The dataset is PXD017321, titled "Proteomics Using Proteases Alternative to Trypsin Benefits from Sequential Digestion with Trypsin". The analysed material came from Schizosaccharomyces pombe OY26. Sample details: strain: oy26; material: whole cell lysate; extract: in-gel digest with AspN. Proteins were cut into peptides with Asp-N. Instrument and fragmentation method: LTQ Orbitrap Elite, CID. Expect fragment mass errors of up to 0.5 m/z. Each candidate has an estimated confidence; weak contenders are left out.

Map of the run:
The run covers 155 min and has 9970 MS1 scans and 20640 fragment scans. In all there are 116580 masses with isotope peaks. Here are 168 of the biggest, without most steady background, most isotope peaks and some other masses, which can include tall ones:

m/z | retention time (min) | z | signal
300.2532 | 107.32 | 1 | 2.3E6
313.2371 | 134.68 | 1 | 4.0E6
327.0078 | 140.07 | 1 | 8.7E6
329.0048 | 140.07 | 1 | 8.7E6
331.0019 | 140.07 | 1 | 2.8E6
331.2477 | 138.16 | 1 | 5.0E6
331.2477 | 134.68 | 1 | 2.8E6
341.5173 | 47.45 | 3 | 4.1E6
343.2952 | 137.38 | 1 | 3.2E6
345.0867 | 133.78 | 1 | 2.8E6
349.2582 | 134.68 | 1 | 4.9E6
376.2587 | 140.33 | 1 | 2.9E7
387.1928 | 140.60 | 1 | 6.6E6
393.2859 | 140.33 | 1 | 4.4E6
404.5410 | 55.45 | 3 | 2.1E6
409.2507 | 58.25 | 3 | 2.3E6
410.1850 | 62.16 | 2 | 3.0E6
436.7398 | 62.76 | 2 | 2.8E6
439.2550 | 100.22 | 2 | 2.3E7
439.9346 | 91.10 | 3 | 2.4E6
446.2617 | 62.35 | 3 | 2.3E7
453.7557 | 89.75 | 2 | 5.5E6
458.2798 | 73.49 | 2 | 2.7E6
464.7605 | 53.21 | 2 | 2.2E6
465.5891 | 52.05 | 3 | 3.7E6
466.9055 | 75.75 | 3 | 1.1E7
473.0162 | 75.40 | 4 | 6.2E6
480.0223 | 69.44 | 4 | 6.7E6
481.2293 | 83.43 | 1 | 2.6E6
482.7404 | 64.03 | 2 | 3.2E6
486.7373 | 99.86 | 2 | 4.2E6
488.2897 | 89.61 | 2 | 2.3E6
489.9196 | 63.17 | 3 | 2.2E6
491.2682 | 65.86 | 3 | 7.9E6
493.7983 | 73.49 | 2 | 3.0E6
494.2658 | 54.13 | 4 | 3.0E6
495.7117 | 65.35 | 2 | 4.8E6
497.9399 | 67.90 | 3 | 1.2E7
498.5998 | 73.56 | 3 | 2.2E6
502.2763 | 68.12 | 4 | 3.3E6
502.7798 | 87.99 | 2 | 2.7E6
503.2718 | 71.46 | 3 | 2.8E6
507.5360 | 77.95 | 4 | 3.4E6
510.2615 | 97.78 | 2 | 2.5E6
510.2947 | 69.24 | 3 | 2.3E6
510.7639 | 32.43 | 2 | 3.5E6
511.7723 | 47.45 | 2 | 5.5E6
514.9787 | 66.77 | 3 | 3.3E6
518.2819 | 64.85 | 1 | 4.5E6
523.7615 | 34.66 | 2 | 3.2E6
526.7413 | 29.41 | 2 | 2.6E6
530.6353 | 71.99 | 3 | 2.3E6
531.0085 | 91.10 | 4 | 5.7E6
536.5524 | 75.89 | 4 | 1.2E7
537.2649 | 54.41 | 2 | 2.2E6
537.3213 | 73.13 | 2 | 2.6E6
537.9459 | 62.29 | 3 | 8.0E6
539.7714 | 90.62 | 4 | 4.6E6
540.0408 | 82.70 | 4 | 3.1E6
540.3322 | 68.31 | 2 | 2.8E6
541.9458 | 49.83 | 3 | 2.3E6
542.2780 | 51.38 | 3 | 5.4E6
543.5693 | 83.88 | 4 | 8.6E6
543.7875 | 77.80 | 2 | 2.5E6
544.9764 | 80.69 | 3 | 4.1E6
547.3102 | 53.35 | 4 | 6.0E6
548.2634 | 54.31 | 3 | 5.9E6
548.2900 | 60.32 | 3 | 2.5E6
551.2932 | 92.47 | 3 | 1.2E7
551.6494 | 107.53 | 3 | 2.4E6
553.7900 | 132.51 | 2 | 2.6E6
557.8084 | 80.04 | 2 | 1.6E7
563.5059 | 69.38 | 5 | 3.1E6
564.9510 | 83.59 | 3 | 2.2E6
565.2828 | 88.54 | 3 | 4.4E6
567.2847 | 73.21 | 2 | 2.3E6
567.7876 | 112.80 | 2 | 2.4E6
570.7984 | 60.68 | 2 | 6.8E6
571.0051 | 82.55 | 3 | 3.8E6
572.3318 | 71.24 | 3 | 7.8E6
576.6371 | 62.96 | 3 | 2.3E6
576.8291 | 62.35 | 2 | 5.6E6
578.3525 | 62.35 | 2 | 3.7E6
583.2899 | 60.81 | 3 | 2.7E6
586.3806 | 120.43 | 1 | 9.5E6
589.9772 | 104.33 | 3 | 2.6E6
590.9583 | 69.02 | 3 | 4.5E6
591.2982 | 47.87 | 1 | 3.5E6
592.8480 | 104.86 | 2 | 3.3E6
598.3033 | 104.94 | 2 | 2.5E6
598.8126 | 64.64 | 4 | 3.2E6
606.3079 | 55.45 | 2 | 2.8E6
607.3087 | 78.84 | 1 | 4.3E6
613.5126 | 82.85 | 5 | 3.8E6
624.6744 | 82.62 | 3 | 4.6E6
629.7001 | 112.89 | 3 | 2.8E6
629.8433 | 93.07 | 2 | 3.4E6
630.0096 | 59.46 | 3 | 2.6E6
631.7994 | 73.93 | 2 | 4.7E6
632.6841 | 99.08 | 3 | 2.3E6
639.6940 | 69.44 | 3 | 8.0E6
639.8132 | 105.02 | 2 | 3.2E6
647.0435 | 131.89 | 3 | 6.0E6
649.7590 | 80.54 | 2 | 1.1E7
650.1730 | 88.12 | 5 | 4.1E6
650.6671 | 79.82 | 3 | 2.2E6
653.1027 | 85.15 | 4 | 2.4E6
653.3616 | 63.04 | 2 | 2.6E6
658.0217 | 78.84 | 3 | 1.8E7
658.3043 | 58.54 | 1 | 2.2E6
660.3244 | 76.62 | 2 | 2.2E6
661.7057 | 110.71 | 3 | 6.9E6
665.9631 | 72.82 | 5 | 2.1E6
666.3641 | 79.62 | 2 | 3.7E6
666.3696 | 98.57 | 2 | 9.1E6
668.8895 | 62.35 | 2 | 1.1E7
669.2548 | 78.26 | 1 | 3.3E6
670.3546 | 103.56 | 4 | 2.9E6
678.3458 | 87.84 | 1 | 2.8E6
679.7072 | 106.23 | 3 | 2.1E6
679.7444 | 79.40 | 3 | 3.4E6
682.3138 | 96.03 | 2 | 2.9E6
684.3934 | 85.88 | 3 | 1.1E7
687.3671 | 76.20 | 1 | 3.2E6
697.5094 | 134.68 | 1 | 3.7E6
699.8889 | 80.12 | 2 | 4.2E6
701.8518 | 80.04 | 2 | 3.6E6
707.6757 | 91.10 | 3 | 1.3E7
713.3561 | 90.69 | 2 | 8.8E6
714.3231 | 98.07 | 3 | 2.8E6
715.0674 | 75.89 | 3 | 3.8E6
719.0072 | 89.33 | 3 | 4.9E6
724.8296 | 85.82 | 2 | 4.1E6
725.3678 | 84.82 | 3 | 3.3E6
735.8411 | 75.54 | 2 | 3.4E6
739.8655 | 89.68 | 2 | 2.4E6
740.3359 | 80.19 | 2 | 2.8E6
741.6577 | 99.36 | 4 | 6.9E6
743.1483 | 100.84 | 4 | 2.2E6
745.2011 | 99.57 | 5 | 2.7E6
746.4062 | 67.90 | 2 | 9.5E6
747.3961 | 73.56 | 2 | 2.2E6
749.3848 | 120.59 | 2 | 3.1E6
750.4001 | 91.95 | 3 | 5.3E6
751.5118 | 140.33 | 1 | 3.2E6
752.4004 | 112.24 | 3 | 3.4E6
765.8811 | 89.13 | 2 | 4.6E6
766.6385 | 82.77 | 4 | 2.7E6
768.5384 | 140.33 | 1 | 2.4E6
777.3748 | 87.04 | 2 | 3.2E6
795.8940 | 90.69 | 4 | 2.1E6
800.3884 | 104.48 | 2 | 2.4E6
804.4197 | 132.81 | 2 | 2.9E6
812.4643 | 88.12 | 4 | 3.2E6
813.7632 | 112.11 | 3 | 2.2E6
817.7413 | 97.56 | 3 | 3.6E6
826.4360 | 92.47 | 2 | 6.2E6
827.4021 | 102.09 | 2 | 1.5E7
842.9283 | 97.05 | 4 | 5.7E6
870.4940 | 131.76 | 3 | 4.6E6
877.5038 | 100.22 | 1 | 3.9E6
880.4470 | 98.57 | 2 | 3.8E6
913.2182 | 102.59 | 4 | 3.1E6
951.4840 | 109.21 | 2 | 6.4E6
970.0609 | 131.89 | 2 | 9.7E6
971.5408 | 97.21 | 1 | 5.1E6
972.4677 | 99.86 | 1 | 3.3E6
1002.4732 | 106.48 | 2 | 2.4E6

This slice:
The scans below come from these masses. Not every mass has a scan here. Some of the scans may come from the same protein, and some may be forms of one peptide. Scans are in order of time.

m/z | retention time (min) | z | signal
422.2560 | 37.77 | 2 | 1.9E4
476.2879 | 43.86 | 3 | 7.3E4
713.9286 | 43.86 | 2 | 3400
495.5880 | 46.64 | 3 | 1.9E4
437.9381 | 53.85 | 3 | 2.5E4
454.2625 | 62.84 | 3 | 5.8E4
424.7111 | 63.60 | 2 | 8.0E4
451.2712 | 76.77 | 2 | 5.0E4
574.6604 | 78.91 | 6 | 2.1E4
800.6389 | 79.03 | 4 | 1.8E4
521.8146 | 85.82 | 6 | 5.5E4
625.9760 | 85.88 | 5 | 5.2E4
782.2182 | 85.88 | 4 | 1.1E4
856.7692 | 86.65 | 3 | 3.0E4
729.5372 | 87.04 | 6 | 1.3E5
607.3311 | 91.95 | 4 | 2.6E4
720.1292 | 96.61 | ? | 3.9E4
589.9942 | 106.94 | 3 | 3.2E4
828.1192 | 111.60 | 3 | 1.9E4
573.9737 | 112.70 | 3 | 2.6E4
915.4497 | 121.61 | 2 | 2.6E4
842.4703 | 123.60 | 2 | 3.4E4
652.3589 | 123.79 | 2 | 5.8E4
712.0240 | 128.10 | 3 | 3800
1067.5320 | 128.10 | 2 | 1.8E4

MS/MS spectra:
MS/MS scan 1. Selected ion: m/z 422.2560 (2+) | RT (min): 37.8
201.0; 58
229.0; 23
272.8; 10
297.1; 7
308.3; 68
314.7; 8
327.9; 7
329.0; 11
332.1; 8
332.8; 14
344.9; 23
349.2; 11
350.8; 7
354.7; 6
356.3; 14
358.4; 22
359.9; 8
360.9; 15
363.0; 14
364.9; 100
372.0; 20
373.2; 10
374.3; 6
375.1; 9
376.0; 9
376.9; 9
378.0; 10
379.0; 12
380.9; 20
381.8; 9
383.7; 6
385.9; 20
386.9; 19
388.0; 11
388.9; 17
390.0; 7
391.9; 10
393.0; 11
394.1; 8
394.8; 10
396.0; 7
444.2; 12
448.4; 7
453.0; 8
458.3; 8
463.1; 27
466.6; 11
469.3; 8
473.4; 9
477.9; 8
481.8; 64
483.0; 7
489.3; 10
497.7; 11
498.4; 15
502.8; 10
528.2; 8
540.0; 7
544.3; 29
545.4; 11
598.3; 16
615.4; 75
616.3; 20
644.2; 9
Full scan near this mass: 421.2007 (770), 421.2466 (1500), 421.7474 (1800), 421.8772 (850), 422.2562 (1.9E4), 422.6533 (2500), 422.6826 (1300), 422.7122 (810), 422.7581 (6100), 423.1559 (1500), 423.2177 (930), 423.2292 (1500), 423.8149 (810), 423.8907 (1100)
Explained peaks: 364.9 y6²⁺, 615.4 y5, 308.3 y5²⁺, 201.0 a2, 544.3 y4, 229.0 b2, 616.3 y5+i, 545.4 y4+i
Rank 1: DIAKRLQ
Assignment confidence: more likely than not
Also possible: nothing close
Protein: Putative glycine dehydrogenase (decarboxylating), mitochondrial (gcv2, Q09785), if the peptide is right

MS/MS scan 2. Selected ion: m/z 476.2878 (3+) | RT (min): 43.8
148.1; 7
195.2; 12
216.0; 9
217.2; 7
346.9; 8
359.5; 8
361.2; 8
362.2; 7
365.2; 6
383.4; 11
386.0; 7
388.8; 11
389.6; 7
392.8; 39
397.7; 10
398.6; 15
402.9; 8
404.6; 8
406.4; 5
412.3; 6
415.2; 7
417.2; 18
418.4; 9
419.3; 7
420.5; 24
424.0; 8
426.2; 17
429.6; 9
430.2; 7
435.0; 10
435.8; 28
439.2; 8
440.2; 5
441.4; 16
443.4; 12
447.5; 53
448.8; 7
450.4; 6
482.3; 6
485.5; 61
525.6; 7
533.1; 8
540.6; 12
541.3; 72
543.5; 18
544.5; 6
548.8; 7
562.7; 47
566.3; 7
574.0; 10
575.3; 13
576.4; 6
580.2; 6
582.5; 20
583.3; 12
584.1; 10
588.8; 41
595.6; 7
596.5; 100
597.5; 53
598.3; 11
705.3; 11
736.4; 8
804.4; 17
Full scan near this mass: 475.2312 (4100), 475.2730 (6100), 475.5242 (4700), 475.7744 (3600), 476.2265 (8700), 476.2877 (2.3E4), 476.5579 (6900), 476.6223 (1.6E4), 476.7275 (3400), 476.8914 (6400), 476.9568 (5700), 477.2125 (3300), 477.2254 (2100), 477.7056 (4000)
Explained peaks: 541.3 b10²⁺, 420.5 b8²⁺, 441.4 b12³⁺, 216.0 y2-H2O, 415.2 y8²⁺, 482.3 b4-NH3
Rank 1: VRSRVSPGLKLQS
Assignment confidence: highly likely
Also possible: nothing close
Protein: CDP-diacylglycerol--serine O-phosphatidyltransferase (pps1, O94584)

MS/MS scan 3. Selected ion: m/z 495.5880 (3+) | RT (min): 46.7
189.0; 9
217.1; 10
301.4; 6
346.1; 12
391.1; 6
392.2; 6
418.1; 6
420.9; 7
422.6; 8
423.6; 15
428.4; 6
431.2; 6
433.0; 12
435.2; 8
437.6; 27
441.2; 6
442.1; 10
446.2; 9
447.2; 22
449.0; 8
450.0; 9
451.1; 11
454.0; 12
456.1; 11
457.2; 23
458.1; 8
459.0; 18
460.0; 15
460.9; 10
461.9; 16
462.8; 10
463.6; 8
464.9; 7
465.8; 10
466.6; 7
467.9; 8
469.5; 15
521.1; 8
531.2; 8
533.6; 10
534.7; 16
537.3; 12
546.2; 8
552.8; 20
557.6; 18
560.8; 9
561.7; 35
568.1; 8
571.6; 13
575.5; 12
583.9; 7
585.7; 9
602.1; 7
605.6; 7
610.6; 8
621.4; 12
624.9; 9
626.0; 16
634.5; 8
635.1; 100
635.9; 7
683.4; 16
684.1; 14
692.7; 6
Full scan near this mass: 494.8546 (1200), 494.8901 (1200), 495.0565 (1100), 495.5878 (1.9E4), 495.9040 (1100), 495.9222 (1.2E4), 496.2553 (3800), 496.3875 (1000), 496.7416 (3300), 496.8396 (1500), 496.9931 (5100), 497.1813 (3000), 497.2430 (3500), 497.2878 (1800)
Explained peaks: 635.1 y11²⁺, 561.7 y10²⁺, 683.4 b12²⁺, 442.1 b7²⁺, 217.1 b2
Rank 1: DTFEPRHIGPSKT
Assignment confidence: highly likely
Also possible: nothing close
Protein: Putative glycine dehydrogenase (decarboxylating), mitochondrial (gcv2, Q09785)

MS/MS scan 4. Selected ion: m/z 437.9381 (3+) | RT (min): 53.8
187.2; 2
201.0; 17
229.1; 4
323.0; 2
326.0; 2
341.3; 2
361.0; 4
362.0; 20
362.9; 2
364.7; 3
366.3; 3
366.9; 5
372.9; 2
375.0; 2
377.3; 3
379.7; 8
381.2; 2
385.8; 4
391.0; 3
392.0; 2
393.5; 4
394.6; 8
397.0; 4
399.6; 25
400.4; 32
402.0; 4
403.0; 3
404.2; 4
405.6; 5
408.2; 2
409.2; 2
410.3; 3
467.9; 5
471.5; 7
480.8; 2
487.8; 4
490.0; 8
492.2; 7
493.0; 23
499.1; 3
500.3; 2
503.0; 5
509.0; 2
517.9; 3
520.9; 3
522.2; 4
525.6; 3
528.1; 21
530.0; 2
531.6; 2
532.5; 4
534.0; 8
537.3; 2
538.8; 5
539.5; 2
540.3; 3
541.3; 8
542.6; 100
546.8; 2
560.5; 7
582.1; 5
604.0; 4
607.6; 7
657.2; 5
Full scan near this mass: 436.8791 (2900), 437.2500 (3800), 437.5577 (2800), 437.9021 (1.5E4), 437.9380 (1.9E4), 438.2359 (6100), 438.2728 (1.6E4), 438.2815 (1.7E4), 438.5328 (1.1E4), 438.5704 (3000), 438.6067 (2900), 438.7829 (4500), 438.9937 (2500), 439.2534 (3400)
Explained peaks: 542.6 y10²⁺, 399.6 y11³⁺, 362.0 y10³⁺, 201.0 a2, 229.1 b2
Rank 1: DLPNKLAKVKVS
Assignment confidence: highly likely
Also possible: nothing close
Protein: Phosphoacetylglucosamine mutase 1 (SPAC13C5.05c, Q09687)

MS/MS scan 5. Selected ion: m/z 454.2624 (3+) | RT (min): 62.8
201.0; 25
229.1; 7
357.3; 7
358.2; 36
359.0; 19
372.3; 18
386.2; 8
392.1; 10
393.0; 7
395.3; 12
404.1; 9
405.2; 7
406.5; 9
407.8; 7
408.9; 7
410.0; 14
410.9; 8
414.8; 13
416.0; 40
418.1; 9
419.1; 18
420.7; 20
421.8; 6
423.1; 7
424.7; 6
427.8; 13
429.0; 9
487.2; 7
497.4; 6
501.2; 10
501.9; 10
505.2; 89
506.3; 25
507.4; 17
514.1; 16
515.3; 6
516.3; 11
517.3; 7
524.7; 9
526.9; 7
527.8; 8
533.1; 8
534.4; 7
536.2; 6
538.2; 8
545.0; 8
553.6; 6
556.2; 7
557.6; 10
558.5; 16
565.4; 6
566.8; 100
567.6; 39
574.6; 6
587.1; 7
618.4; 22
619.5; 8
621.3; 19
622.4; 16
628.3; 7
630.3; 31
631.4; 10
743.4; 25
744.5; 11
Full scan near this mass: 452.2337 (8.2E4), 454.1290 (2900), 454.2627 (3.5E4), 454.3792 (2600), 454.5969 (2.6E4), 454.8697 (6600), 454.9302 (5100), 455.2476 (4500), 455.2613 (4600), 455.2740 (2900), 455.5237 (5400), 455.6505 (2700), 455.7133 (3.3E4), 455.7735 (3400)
Explained peaks: 566.8 y9²⁺, 505.2 y4, 416.0 y10³⁺, 630.3 b5, 506.3 y4+i, 743.4 b6, 618.4 y5, 621.3 b10²⁺, 372.3 b6²⁺, 516.3 b4, 744.5 b6+i, 631.4 b5+i, 404.1 y3, 619.5 y5+i, 229.1 b2
Rank 1: DLMRNLITRKT
Assignment confidence: almost certain
Also possible: nothing close
Protein: Biotin--protein ligase (bpl1, O14353)

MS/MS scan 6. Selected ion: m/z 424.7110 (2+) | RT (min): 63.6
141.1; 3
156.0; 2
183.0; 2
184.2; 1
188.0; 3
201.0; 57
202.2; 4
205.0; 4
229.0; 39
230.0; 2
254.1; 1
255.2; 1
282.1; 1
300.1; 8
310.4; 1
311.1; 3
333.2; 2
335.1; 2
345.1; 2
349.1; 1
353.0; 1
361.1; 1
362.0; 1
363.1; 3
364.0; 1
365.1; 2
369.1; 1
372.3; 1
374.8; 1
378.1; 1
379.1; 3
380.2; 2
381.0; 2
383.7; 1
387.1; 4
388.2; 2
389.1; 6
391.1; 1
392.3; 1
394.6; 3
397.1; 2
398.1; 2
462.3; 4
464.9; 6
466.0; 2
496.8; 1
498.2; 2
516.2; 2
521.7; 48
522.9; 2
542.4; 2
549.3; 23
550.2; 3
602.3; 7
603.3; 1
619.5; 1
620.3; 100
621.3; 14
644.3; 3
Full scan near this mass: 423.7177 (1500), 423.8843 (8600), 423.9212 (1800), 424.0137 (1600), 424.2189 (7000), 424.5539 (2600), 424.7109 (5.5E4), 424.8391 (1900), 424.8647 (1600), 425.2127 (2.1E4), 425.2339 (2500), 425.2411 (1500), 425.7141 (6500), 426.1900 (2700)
Explained peaks: 620.3 y5, 201.0 a2, 229.0 b2, 549.3 y4, 621.3 y5+i, 300.1 b3, 602.3 y5-H2O, 462.3 y3, 205.0 y1, 387.1 b4, 644.3 b6, 550.2 y4+i, 498.2 b5-H2O
Rank 1: DIASEKW
Assignment confidence: almost certain
Also possible: nothing close
Protein: Putative glycine dehydrogenase (decarboxylating), mitochondrial (gcv2, Q09785)

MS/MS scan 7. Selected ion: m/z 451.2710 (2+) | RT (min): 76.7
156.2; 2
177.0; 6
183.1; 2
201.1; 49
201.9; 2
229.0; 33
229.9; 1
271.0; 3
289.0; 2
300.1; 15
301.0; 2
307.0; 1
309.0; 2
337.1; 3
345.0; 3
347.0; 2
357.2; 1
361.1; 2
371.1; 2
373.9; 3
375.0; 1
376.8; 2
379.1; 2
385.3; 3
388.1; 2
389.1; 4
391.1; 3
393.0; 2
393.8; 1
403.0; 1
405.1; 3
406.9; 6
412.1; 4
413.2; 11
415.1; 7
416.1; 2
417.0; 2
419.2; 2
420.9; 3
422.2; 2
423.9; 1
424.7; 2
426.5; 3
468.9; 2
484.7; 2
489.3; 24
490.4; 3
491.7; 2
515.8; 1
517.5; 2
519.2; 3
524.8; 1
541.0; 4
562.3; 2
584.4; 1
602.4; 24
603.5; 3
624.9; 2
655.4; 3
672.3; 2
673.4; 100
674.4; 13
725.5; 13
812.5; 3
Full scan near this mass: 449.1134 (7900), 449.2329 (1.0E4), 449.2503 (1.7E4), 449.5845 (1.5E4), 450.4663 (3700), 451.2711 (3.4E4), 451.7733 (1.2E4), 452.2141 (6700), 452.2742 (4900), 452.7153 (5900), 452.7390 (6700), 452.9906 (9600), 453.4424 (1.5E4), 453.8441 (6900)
Explained peaks: 673.4 y7, 201.1 a2, 229.0 b2, 489.3 y5, 602.4 y6, 300.1 b3, 725.5 b7, 674.4 y7+i, 413.2 b4, 177.0 y2, 655.4 y7-H2O, 603.5 y6+i, 490.4 y5+i, 812.5 b8
Rank 1: DIAIKALSA
Assignment confidence: almost certain
Also possible: nothing close
Protein: Inclusion body clearance protein IML2 (SPBC83.16c, O94699)

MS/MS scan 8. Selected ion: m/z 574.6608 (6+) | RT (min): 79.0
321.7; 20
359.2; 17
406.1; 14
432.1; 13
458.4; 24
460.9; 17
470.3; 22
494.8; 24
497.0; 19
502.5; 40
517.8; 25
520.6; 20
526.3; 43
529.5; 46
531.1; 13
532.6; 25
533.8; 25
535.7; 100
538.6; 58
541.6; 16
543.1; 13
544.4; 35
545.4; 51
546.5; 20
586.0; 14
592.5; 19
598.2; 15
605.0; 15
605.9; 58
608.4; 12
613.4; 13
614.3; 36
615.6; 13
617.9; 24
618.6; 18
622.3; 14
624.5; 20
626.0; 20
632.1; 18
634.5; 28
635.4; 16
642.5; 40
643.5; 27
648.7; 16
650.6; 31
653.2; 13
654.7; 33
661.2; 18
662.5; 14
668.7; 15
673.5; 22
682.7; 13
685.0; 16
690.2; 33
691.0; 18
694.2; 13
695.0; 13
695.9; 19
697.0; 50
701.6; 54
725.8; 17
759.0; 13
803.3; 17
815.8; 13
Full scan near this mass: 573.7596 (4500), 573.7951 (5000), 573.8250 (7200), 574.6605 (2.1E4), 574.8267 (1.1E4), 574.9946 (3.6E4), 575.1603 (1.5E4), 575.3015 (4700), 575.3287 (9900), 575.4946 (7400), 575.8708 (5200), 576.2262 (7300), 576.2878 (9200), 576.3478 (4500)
Explained peaks: 545.4 y5, 642.5 y6, 614.3 y15³⁺, 458.4 y4, 546.5 y5+i, 359.2 y3
Rank 1: DRPYTRERAVYPVPLLKERKFWPSVARL
Assignment confidence: highly likely
Also possible: nothing close
Protein: Putative glycine dehydrogenase (decarboxylating), mitochondrial (gcv2, Q09785)

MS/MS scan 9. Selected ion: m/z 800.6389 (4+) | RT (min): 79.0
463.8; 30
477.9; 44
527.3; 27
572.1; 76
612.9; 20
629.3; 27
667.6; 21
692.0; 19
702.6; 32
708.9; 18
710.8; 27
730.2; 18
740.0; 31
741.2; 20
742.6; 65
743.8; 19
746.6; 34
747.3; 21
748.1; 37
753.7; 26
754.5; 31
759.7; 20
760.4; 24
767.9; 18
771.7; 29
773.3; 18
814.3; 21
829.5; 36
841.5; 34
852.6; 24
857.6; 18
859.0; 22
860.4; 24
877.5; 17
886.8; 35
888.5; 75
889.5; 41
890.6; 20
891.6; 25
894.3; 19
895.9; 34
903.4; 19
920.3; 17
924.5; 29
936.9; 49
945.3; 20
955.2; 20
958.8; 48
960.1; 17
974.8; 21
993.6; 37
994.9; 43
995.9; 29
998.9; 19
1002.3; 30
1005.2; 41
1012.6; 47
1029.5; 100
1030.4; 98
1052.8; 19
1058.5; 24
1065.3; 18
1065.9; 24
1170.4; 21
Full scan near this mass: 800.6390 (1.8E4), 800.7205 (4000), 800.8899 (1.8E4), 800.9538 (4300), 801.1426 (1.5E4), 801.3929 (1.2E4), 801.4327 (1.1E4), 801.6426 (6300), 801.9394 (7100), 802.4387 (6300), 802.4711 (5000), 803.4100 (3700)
Explained peaks: 742.6 y6, 958.8 y8, 1012.6 b26³⁺, 829.5 y7, 746.6 b6, 629.3 y5, 743.8 y6+i, 1065.3 b18²⁺ or y18-H2O²⁺
Rank 1: DTFEPRHIGPSKTDQQYQLESLGYKDF
Assignment confidence: almost certain
Also possible: nothing close
Protein: Putative glycine dehydrogenase (decarboxylating), mitochondrial (gcv2, Q09785)

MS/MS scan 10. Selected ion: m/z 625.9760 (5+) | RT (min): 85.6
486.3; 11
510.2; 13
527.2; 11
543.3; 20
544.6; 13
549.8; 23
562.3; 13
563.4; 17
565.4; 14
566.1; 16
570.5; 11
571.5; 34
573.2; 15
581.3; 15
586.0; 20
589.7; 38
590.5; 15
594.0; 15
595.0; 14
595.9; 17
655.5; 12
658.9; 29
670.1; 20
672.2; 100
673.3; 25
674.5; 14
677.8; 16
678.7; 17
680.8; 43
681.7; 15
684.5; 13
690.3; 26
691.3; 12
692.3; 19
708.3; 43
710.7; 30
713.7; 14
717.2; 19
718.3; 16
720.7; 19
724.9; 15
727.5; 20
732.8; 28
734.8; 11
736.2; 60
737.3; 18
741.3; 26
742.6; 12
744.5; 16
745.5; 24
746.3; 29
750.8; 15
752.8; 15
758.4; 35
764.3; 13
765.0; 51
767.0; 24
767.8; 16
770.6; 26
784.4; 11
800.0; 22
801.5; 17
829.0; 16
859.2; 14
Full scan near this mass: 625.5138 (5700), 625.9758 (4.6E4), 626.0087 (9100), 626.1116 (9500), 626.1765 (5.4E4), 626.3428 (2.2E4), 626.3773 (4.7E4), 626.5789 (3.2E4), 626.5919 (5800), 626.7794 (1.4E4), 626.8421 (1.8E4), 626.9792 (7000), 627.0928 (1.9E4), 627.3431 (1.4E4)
Explained peaks: 672.2 b11²⁺, 736.2 b12²⁺, 765.0 y13²⁺, 571.5 b14³⁺, 690.3 y6, 562.3 y5, 691.3 y6+i
Rank 1: DRIVRAFLIEEQKIVKQKLKQLSSQK
Assignment confidence: highly likely
Also possible: nothing close
Protein: Large ribosomal subunit protein eL34A (rpl3401, O42846)

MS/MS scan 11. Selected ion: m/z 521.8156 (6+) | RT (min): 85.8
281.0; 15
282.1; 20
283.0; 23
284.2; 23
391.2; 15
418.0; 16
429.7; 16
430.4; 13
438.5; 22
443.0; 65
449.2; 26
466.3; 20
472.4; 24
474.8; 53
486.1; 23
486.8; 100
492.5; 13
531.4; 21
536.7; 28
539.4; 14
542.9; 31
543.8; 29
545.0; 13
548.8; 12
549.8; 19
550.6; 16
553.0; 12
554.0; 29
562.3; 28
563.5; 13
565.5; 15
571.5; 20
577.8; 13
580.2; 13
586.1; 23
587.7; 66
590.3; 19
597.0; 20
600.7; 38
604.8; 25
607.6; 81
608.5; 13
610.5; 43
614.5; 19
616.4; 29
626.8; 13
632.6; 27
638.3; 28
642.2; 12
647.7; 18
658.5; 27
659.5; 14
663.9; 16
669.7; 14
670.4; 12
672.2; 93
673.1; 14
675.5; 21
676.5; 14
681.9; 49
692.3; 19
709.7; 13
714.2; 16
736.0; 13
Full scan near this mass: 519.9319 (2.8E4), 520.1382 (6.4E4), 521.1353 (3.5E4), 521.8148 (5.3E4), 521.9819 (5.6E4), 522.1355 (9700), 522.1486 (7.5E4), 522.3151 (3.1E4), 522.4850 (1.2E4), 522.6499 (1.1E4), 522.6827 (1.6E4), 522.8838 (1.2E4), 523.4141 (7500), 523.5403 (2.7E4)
Explained peaks: 486.8 b8²⁺, 672.2 b11²⁺, 607.6 b10²⁺, 542.9 b9²⁺, 562.3 y5, 449.2 y4, 466.3 b4-H2O or y8²⁺, 563.5 y5+i
Rank 1: DRIVRAFLIEEQKIVKQKLKQLSSQK
Assignment confidence: highly likely
Also possible: nothing close
Protein: Large ribosomal subunit protein eL34A (rpl3401, O42846)

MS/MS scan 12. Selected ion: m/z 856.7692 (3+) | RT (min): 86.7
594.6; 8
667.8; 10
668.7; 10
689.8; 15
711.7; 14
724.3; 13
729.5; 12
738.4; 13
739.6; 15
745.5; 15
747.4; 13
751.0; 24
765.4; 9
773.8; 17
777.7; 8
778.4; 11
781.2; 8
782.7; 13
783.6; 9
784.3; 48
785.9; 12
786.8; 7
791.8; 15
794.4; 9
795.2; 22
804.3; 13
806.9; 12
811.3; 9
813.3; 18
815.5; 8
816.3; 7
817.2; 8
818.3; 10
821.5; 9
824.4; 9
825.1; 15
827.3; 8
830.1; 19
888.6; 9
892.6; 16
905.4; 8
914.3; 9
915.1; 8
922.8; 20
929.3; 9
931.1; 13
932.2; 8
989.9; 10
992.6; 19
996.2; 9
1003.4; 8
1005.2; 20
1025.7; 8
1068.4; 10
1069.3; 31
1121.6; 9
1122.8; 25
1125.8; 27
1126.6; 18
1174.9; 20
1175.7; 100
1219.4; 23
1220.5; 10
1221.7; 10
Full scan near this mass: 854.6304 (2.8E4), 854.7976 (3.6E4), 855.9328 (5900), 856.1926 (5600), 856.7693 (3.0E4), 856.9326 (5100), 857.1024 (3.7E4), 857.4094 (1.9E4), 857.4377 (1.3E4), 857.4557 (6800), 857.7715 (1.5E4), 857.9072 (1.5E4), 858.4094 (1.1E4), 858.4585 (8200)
Explained peaks: 1125.8 b20²⁺, 1219.4 y22²⁺, 795.2 y7, 892.6 y8, 711.7 b12²⁺, 931.1 b17²⁺, 667.8 b11²⁺, 594.6 b10²⁺
Rank 1: MKIYAVREPVFSGPTPSFQNVSN
Assignment confidence: almost certain
Also possible: nothing close
Protein: Actin-like protein arp5 (arp5, Q9Y7X8)

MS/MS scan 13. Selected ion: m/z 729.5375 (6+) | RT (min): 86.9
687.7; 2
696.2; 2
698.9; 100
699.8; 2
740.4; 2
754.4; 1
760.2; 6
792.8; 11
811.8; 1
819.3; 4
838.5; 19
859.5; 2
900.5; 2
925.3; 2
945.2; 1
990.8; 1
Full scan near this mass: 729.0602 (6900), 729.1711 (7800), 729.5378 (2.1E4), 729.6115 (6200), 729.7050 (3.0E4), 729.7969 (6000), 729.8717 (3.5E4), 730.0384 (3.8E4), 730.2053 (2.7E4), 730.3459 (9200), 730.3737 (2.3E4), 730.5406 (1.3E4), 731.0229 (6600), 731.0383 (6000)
Explained peaks: -
Rank 1: none found

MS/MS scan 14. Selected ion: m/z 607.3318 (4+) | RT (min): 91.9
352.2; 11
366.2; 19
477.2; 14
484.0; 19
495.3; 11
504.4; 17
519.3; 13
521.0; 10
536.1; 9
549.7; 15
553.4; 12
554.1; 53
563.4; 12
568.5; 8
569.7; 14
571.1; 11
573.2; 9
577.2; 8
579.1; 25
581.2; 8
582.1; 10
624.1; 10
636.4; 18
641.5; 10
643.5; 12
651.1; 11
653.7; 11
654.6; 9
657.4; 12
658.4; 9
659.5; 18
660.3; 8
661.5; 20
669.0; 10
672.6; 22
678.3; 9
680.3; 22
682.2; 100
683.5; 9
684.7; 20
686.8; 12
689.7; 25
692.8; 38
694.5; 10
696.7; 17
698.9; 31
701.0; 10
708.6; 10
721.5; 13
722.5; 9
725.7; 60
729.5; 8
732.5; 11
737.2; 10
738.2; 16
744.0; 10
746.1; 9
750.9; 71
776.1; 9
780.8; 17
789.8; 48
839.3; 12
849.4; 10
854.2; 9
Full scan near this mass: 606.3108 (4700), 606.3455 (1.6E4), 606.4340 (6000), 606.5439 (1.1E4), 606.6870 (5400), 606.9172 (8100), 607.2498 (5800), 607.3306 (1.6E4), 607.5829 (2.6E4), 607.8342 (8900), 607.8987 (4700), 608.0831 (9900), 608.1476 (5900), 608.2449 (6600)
Explained peaks: 789.8 y14²⁺ or b15²⁺, 692.8 y19³⁺, 689.7 y12²⁺, 366.2 y3, 636.4 b6, 721.5 y6, 352.2 b3, 495.3 y4, 849.4 b8 or y7, 582.1 b11²⁺, 746.1 b14²⁺
Rank 1: DVHVNANVEALEKASKLLEPLH
Assignment confidence: almost certain
Also possible: nothing close
Protein: Inclusion body clearance protein IML2 (SPBC83.16c, O94699)

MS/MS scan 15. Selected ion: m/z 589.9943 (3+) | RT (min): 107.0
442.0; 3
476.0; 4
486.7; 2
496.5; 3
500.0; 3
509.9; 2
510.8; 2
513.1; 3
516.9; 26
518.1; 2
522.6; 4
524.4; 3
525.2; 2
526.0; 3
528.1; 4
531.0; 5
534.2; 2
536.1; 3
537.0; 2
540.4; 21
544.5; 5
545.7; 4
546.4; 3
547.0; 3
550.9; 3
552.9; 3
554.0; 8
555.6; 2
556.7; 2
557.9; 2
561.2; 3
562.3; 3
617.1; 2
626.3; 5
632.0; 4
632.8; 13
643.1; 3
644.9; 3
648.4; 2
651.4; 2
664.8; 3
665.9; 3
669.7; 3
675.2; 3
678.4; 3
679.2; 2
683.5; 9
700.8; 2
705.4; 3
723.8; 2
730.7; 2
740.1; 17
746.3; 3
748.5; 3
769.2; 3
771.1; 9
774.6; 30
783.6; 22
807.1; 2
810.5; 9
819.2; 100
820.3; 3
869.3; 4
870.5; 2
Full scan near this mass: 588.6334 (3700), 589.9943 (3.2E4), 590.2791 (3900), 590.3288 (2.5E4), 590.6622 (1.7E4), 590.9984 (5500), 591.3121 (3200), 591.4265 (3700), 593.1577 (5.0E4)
Explained peaks: 819.2 b14²⁺, 774.6 b13-H2O²⁺, 783.6 b13²⁺, 740.1 b12²⁺, 683.5 b11²⁺
Rank 1: DLYKWYKGPTLLSAL
Assignment confidence: almost certain
Also possible: nothing close
Protein: Elongation factor 1 alpha-like protein (hbs1, O74774)

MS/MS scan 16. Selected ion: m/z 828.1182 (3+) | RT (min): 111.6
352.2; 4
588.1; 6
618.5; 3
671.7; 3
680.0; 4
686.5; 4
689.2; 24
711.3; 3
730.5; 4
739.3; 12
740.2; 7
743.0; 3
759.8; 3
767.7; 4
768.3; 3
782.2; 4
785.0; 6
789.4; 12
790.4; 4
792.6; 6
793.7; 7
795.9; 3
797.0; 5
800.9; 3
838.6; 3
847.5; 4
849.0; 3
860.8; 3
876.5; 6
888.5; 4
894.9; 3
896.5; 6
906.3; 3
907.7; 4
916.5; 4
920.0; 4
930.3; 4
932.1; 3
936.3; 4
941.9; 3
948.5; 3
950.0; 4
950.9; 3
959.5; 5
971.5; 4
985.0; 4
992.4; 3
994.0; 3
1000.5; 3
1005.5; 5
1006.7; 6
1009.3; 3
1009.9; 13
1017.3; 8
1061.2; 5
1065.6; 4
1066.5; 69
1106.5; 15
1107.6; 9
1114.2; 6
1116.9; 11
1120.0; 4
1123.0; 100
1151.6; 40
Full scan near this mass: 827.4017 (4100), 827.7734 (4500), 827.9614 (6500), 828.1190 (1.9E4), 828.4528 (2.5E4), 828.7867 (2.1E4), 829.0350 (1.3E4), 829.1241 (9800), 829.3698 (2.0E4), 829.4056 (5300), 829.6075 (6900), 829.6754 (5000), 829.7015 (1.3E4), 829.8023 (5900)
Explained peaks: 1123.0 b19²⁺, 1066.5 b18²⁺, 1151.6 b20²⁺, 689.2 y12²⁺, 1106.5 b9, 1009.9 b17²⁺, 789.4 y7, 739.3 y13²⁺, 1107.6 b9+i, 1005.5 b8, 352.2 y3, 790.4 y7+i, 795.9 y14²⁺
Rank 1: DFLIKQFLTPTTC[Carbamidomethyl]QPKVIIGY
Assignment confidence: highly likely
Also possible: nothing close
Protein: Phosphoacetylglucosamine mutase 1 (SPAC13C5.05c, Q09687)

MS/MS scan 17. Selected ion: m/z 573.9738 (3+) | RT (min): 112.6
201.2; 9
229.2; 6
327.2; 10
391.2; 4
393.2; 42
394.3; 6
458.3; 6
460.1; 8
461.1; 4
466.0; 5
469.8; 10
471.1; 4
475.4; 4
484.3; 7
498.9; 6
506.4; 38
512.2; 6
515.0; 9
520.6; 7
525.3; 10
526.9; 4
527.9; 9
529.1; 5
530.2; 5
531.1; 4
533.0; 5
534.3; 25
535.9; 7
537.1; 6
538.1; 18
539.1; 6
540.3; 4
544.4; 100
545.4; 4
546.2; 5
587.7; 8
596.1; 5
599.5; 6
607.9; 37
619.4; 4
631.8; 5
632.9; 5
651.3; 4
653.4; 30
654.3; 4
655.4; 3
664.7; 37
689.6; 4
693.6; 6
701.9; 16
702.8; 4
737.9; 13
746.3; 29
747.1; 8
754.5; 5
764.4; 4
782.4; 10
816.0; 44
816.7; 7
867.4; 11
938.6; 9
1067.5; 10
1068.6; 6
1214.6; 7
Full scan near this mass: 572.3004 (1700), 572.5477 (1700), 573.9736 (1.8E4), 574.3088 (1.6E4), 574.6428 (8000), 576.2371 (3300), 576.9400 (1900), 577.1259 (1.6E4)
Explained peaks: 544.4 b14³⁺, 816.0 b14²⁺, 393.2 y3, 506.4 y4, 664.7 b12²⁺, 607.9 b11²⁺, 653.4 y5, 746.3 y13²⁺, 534.3 b10²⁺, 867.4 b8, 525.3 b10-H2O²⁺, 1067.5 b10, 469.8 b9²⁺, 782.4 y6, 327.2 y5²⁺, 201.2 a2, 938.6 b9, 1214.6 b11, 458.3 b4, 1068.6 b10+i, 394.3 y3+i, 754.5 b7, 631.8 y11²⁺, 764.4 y6-H2O, 654.3 y5+i, 689.6 y12²⁺
Rank 1: DINDPKAIAEFLFRA
Assignment confidence: almost certain
Also possible: nothing close
Protein: ADP-ribosylation factor guanine nucleotide-exchange factor sec72 (sec72, Q9P7V5)

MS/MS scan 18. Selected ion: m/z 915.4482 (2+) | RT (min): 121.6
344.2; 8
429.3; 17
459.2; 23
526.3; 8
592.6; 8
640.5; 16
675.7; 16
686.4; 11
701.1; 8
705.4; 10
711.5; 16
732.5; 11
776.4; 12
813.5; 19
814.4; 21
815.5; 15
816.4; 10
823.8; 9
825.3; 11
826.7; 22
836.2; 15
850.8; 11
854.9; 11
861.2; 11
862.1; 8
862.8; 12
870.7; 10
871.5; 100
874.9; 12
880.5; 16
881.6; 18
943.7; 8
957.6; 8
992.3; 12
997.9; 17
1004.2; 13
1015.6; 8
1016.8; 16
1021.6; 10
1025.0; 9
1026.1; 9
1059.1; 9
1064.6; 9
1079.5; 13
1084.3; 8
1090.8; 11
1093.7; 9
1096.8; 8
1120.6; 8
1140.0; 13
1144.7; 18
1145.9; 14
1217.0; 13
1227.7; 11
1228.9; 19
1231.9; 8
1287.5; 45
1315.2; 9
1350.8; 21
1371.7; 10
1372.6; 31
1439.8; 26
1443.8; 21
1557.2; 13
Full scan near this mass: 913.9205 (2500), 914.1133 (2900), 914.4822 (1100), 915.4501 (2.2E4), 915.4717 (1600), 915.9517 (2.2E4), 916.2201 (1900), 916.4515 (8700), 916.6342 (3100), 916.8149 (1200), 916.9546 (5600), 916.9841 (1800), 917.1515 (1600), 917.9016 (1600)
Explained peaks: 459.2 y5, 1144.7 b10, 1227.7 y12, 686.4 y7, 1371.7 b12, 1015.6 b9
Rank 1: DYLPNPSEVENIALNAA
Assignment confidence: highly likely
Also possible: nothing close
Protein: Elongation factor G, mitochondrial (mef1, Q9USZ1)

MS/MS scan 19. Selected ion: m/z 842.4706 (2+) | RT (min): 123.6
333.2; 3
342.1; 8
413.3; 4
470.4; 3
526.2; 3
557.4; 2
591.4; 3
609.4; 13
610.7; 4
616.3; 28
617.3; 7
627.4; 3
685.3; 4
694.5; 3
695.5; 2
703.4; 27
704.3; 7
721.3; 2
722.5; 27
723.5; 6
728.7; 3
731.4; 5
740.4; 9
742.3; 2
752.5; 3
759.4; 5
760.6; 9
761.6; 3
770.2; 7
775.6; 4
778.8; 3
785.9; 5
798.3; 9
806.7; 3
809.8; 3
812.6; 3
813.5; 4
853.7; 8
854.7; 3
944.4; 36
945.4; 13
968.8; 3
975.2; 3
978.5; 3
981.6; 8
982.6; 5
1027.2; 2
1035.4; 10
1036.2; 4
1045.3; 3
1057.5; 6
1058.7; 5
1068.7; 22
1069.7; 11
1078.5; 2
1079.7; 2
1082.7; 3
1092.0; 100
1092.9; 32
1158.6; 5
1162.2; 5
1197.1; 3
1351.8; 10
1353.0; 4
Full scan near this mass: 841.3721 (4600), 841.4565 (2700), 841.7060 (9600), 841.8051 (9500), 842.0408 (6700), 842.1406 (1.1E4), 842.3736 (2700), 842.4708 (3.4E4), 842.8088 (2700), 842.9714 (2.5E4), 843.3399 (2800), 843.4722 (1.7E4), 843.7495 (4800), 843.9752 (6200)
Explained peaks: 944.4 y9, 616.3 y6, 703.4 y7, 722.5 b7-H2O, 1068.7 b10, 609.4 b6-H2O, 945.4 y9+i, 1069.7 b10+i, 1351.8 b13, 740.4 b7, 760.6 b14-H2O²⁺, 798.3 b15²⁺, 853.7 b8, 342.1 b3, 981.6 b9, 617.3 y6+i, 704.3 y7+i, 1057.5 y10, 723.5 b7-H2O+i, 982.6 b9+i, 1158.6 y11, 1058.7 y10+i, 1353.0 b13+i, 413.3 b4, 685.3 y7-H2O, 813.5 y8-H2O, 854.7 b8+i, 627.4 b6, 333.2 y3
Rank 1: DLLALTILKSPGEWGA
Assignment confidence: almost certain
Also possible: nothing close
Protein: Putative glycine dehydrogenase (decarboxylating), mitochondrial (gcv2, Q09785)

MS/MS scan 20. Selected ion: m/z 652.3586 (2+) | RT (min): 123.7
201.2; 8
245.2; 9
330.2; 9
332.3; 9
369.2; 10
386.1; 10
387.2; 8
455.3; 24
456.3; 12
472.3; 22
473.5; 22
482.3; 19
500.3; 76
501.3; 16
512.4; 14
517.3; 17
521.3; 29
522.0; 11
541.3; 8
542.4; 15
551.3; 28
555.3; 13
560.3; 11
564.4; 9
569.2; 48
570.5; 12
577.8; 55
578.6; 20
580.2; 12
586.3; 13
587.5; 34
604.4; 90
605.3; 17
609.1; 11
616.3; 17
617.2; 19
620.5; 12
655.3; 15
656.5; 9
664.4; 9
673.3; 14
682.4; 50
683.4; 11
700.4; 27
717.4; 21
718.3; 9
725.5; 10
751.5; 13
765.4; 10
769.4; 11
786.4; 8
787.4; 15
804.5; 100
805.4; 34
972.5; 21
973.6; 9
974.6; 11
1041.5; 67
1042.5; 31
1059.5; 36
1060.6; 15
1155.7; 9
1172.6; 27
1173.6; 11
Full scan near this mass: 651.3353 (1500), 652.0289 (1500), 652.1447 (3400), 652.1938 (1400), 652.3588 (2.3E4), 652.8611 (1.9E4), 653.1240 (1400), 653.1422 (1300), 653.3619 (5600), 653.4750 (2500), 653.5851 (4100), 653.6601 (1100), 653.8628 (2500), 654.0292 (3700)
Explained peaks: 804.5 y8, 604.4 y6, 500.3 b5, 1041.5 b11-H2O, 682.4 b7-H2O, 1059.5 b11, 587.5 b6, 805.4 y8+i, 1042.5 b11-H2O+i, 700.4 b7, 1172.6 b12, 472.3 a5, 972.5 b10, 717.4 y7, 482.3 b5-H2O, 605.3 y6+i, 517.3 y5, 501.3 b5+i, 787.4 b8, 1060.6 b11+i, 586.3 y6-H2O, 769.4 b8-H2O, 974.6 y10, 1173.6 b12+i, 683.4 b7-H2O+i, 369.2 b4-H2O, 973.6 b10+i, 332.3 y3, 330.2 b3, 718.3 y7+i, 245.2 y2, 201.2 a2, 387.2 b4
Rank 1: DLTGLSISNASLL
Assignment confidence: almost certain
Also possible: nothing close
Protein: Putative glycine dehydrogenase (decarboxylating), mitochondrial (gcv2, Q09785)

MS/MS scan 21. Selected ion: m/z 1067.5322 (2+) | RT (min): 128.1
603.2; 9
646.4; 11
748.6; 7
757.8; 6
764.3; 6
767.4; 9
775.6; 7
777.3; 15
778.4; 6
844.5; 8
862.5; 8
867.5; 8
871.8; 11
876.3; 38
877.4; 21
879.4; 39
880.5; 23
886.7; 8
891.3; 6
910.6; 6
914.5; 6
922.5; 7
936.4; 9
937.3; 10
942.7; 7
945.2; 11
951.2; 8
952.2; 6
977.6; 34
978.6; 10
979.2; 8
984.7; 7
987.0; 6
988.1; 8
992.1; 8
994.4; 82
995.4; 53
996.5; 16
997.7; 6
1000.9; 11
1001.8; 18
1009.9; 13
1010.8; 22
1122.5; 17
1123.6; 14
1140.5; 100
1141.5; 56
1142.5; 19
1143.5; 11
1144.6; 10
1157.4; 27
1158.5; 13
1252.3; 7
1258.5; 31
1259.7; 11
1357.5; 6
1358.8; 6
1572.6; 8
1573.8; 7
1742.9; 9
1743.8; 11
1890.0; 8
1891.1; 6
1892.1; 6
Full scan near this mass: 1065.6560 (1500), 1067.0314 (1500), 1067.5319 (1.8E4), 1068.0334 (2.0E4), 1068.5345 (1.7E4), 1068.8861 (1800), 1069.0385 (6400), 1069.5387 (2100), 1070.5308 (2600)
Explained peaks: 1140.5 b10, 994.4 y9, 1141.5 b10+i, 995.4 y9+i, 879.4 y8-H2O, 876.3 b8, 977.6 b9, 1258.5 y11, 1157.4 y10, 880.5 y8-H2O+i, 877.4 b8+i, 1122.5 b10-H2O, 777.3 b7, 1123.6 b10-H2O+i, 1009.9 y18²⁺ or b18²⁺, 1158.5 y10+i, 1743.8 b16+i, 646.4 b6, 1000.9 y18-H2O²⁺ or b18-H2O²⁺, 871.8 b16²⁺, 978.6 b9+i, 1742.9 b16, 1572.6 b14, 1890.0 b17, 1573.8 b14+i, 1891.1 b17+i, 778.4 b7+i, 1357.5 y12
Rank 1: DKLAAFMVTYPSTFGIFEP
Assignment confidence: almost certain
Also possible: nothing close
Protein: Putative glycine dehydrogenase (decarboxylating), mitochondrial (gcv2, Q09785)

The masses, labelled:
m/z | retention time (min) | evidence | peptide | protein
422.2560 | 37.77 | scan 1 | DIAKRLQ (uncertain) | gcv2, if the peptide is right
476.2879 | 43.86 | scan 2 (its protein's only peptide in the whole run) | VRSRVSPGLKLQS | pps1 (rests on one peptide)
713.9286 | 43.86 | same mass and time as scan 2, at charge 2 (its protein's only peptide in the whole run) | VRSRVSPGLKLQS | pps1 (rests on one peptide)
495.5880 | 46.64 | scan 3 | DTFEPRHIGPSKT | gcv2
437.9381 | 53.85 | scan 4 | DLPNKLAKVKVS | SPAC13C5.05c
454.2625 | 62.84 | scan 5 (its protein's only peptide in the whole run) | DLMRNLITRKT | bpl1 (rests on one peptide)
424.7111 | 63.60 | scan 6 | DIASEKW | gcv2
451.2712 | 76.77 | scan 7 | DIAIKALSA | SPBC83.16c
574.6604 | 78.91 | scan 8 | DRPYTRERAVYPVPLLKERKFWPSVARL | gcv2
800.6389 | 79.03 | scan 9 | DTFEPRHIGPSKTDQQYQLESLGYKDF | gcv2
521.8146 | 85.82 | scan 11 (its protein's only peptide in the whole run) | DRIVRAFLIEEQKIVKQKLKQLSSQK | rpl3401 (rests on one peptide)
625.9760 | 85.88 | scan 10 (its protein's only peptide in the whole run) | DRIVRAFLIEEQKIVKQKLKQLSSQK | rpl3401 (rests on one peptide)
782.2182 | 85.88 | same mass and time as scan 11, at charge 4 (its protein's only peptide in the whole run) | DRIVRAFLIEEQKIVKQKLKQLSSQK | rpl3401 (rests on one peptide)
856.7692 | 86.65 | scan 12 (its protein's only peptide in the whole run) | MKIYAVREPVFSGPTPSFQNVSN | arp5 (rests on one peptide)
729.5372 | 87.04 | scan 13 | not assigned | -
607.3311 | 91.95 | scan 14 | DVHVNANVEALEKASKLLEPLH | SPBC83.16c
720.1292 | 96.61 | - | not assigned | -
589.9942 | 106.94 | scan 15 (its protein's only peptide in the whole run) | DLYKWYKGPTLLSAL | hbs1 (rests on one peptide)
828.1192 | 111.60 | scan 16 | DFLIKQFLTPTTC[Carbamidomethyl]QPKVIIGY | SPAC13C5.05c
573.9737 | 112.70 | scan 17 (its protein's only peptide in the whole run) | DINDPKAIAEFLFRA | sec72 (rests on one peptide)
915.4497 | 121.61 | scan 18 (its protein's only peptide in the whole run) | DYLPNPSEVENIALNAA | mef1 (rests on one peptide)
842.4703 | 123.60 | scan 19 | DLLALTILKSPGEWGA | gcv2
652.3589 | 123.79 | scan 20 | DLTGLSISNASLL | gcv2
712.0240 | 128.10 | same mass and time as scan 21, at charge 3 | DKLAAFMVTYPSTFGIFEP | gcv2
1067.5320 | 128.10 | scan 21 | DKLAAFMVTYPSTFGIFEP | gcv2

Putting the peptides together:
- Scans 3, 6, 8, 9, 19, 20 and 21: 7 peptides of Putative glycine dehydrogenase (decarboxylating), mitochondrial (gcv2, Q09785). These scans cover residues 61-87, 197-209, 311-326, 719-737 and 980-1014 of its 1031 residues. Scan 1 may belong here too.
- Scans 4 and 16: 2 peptides of Phosphoacetylglucosamine mutase 1 (SPAC13C5.05c, Q09687). These scans cover residues 91-111 and 436-447 of its 518 residues.
- Scans 7 and 14: 2 peptides of Inclusion body clearance protein IML2 (SPBC83.16c, O94699). These scans cover residues 71-79 and 361-382 of its 563 residues.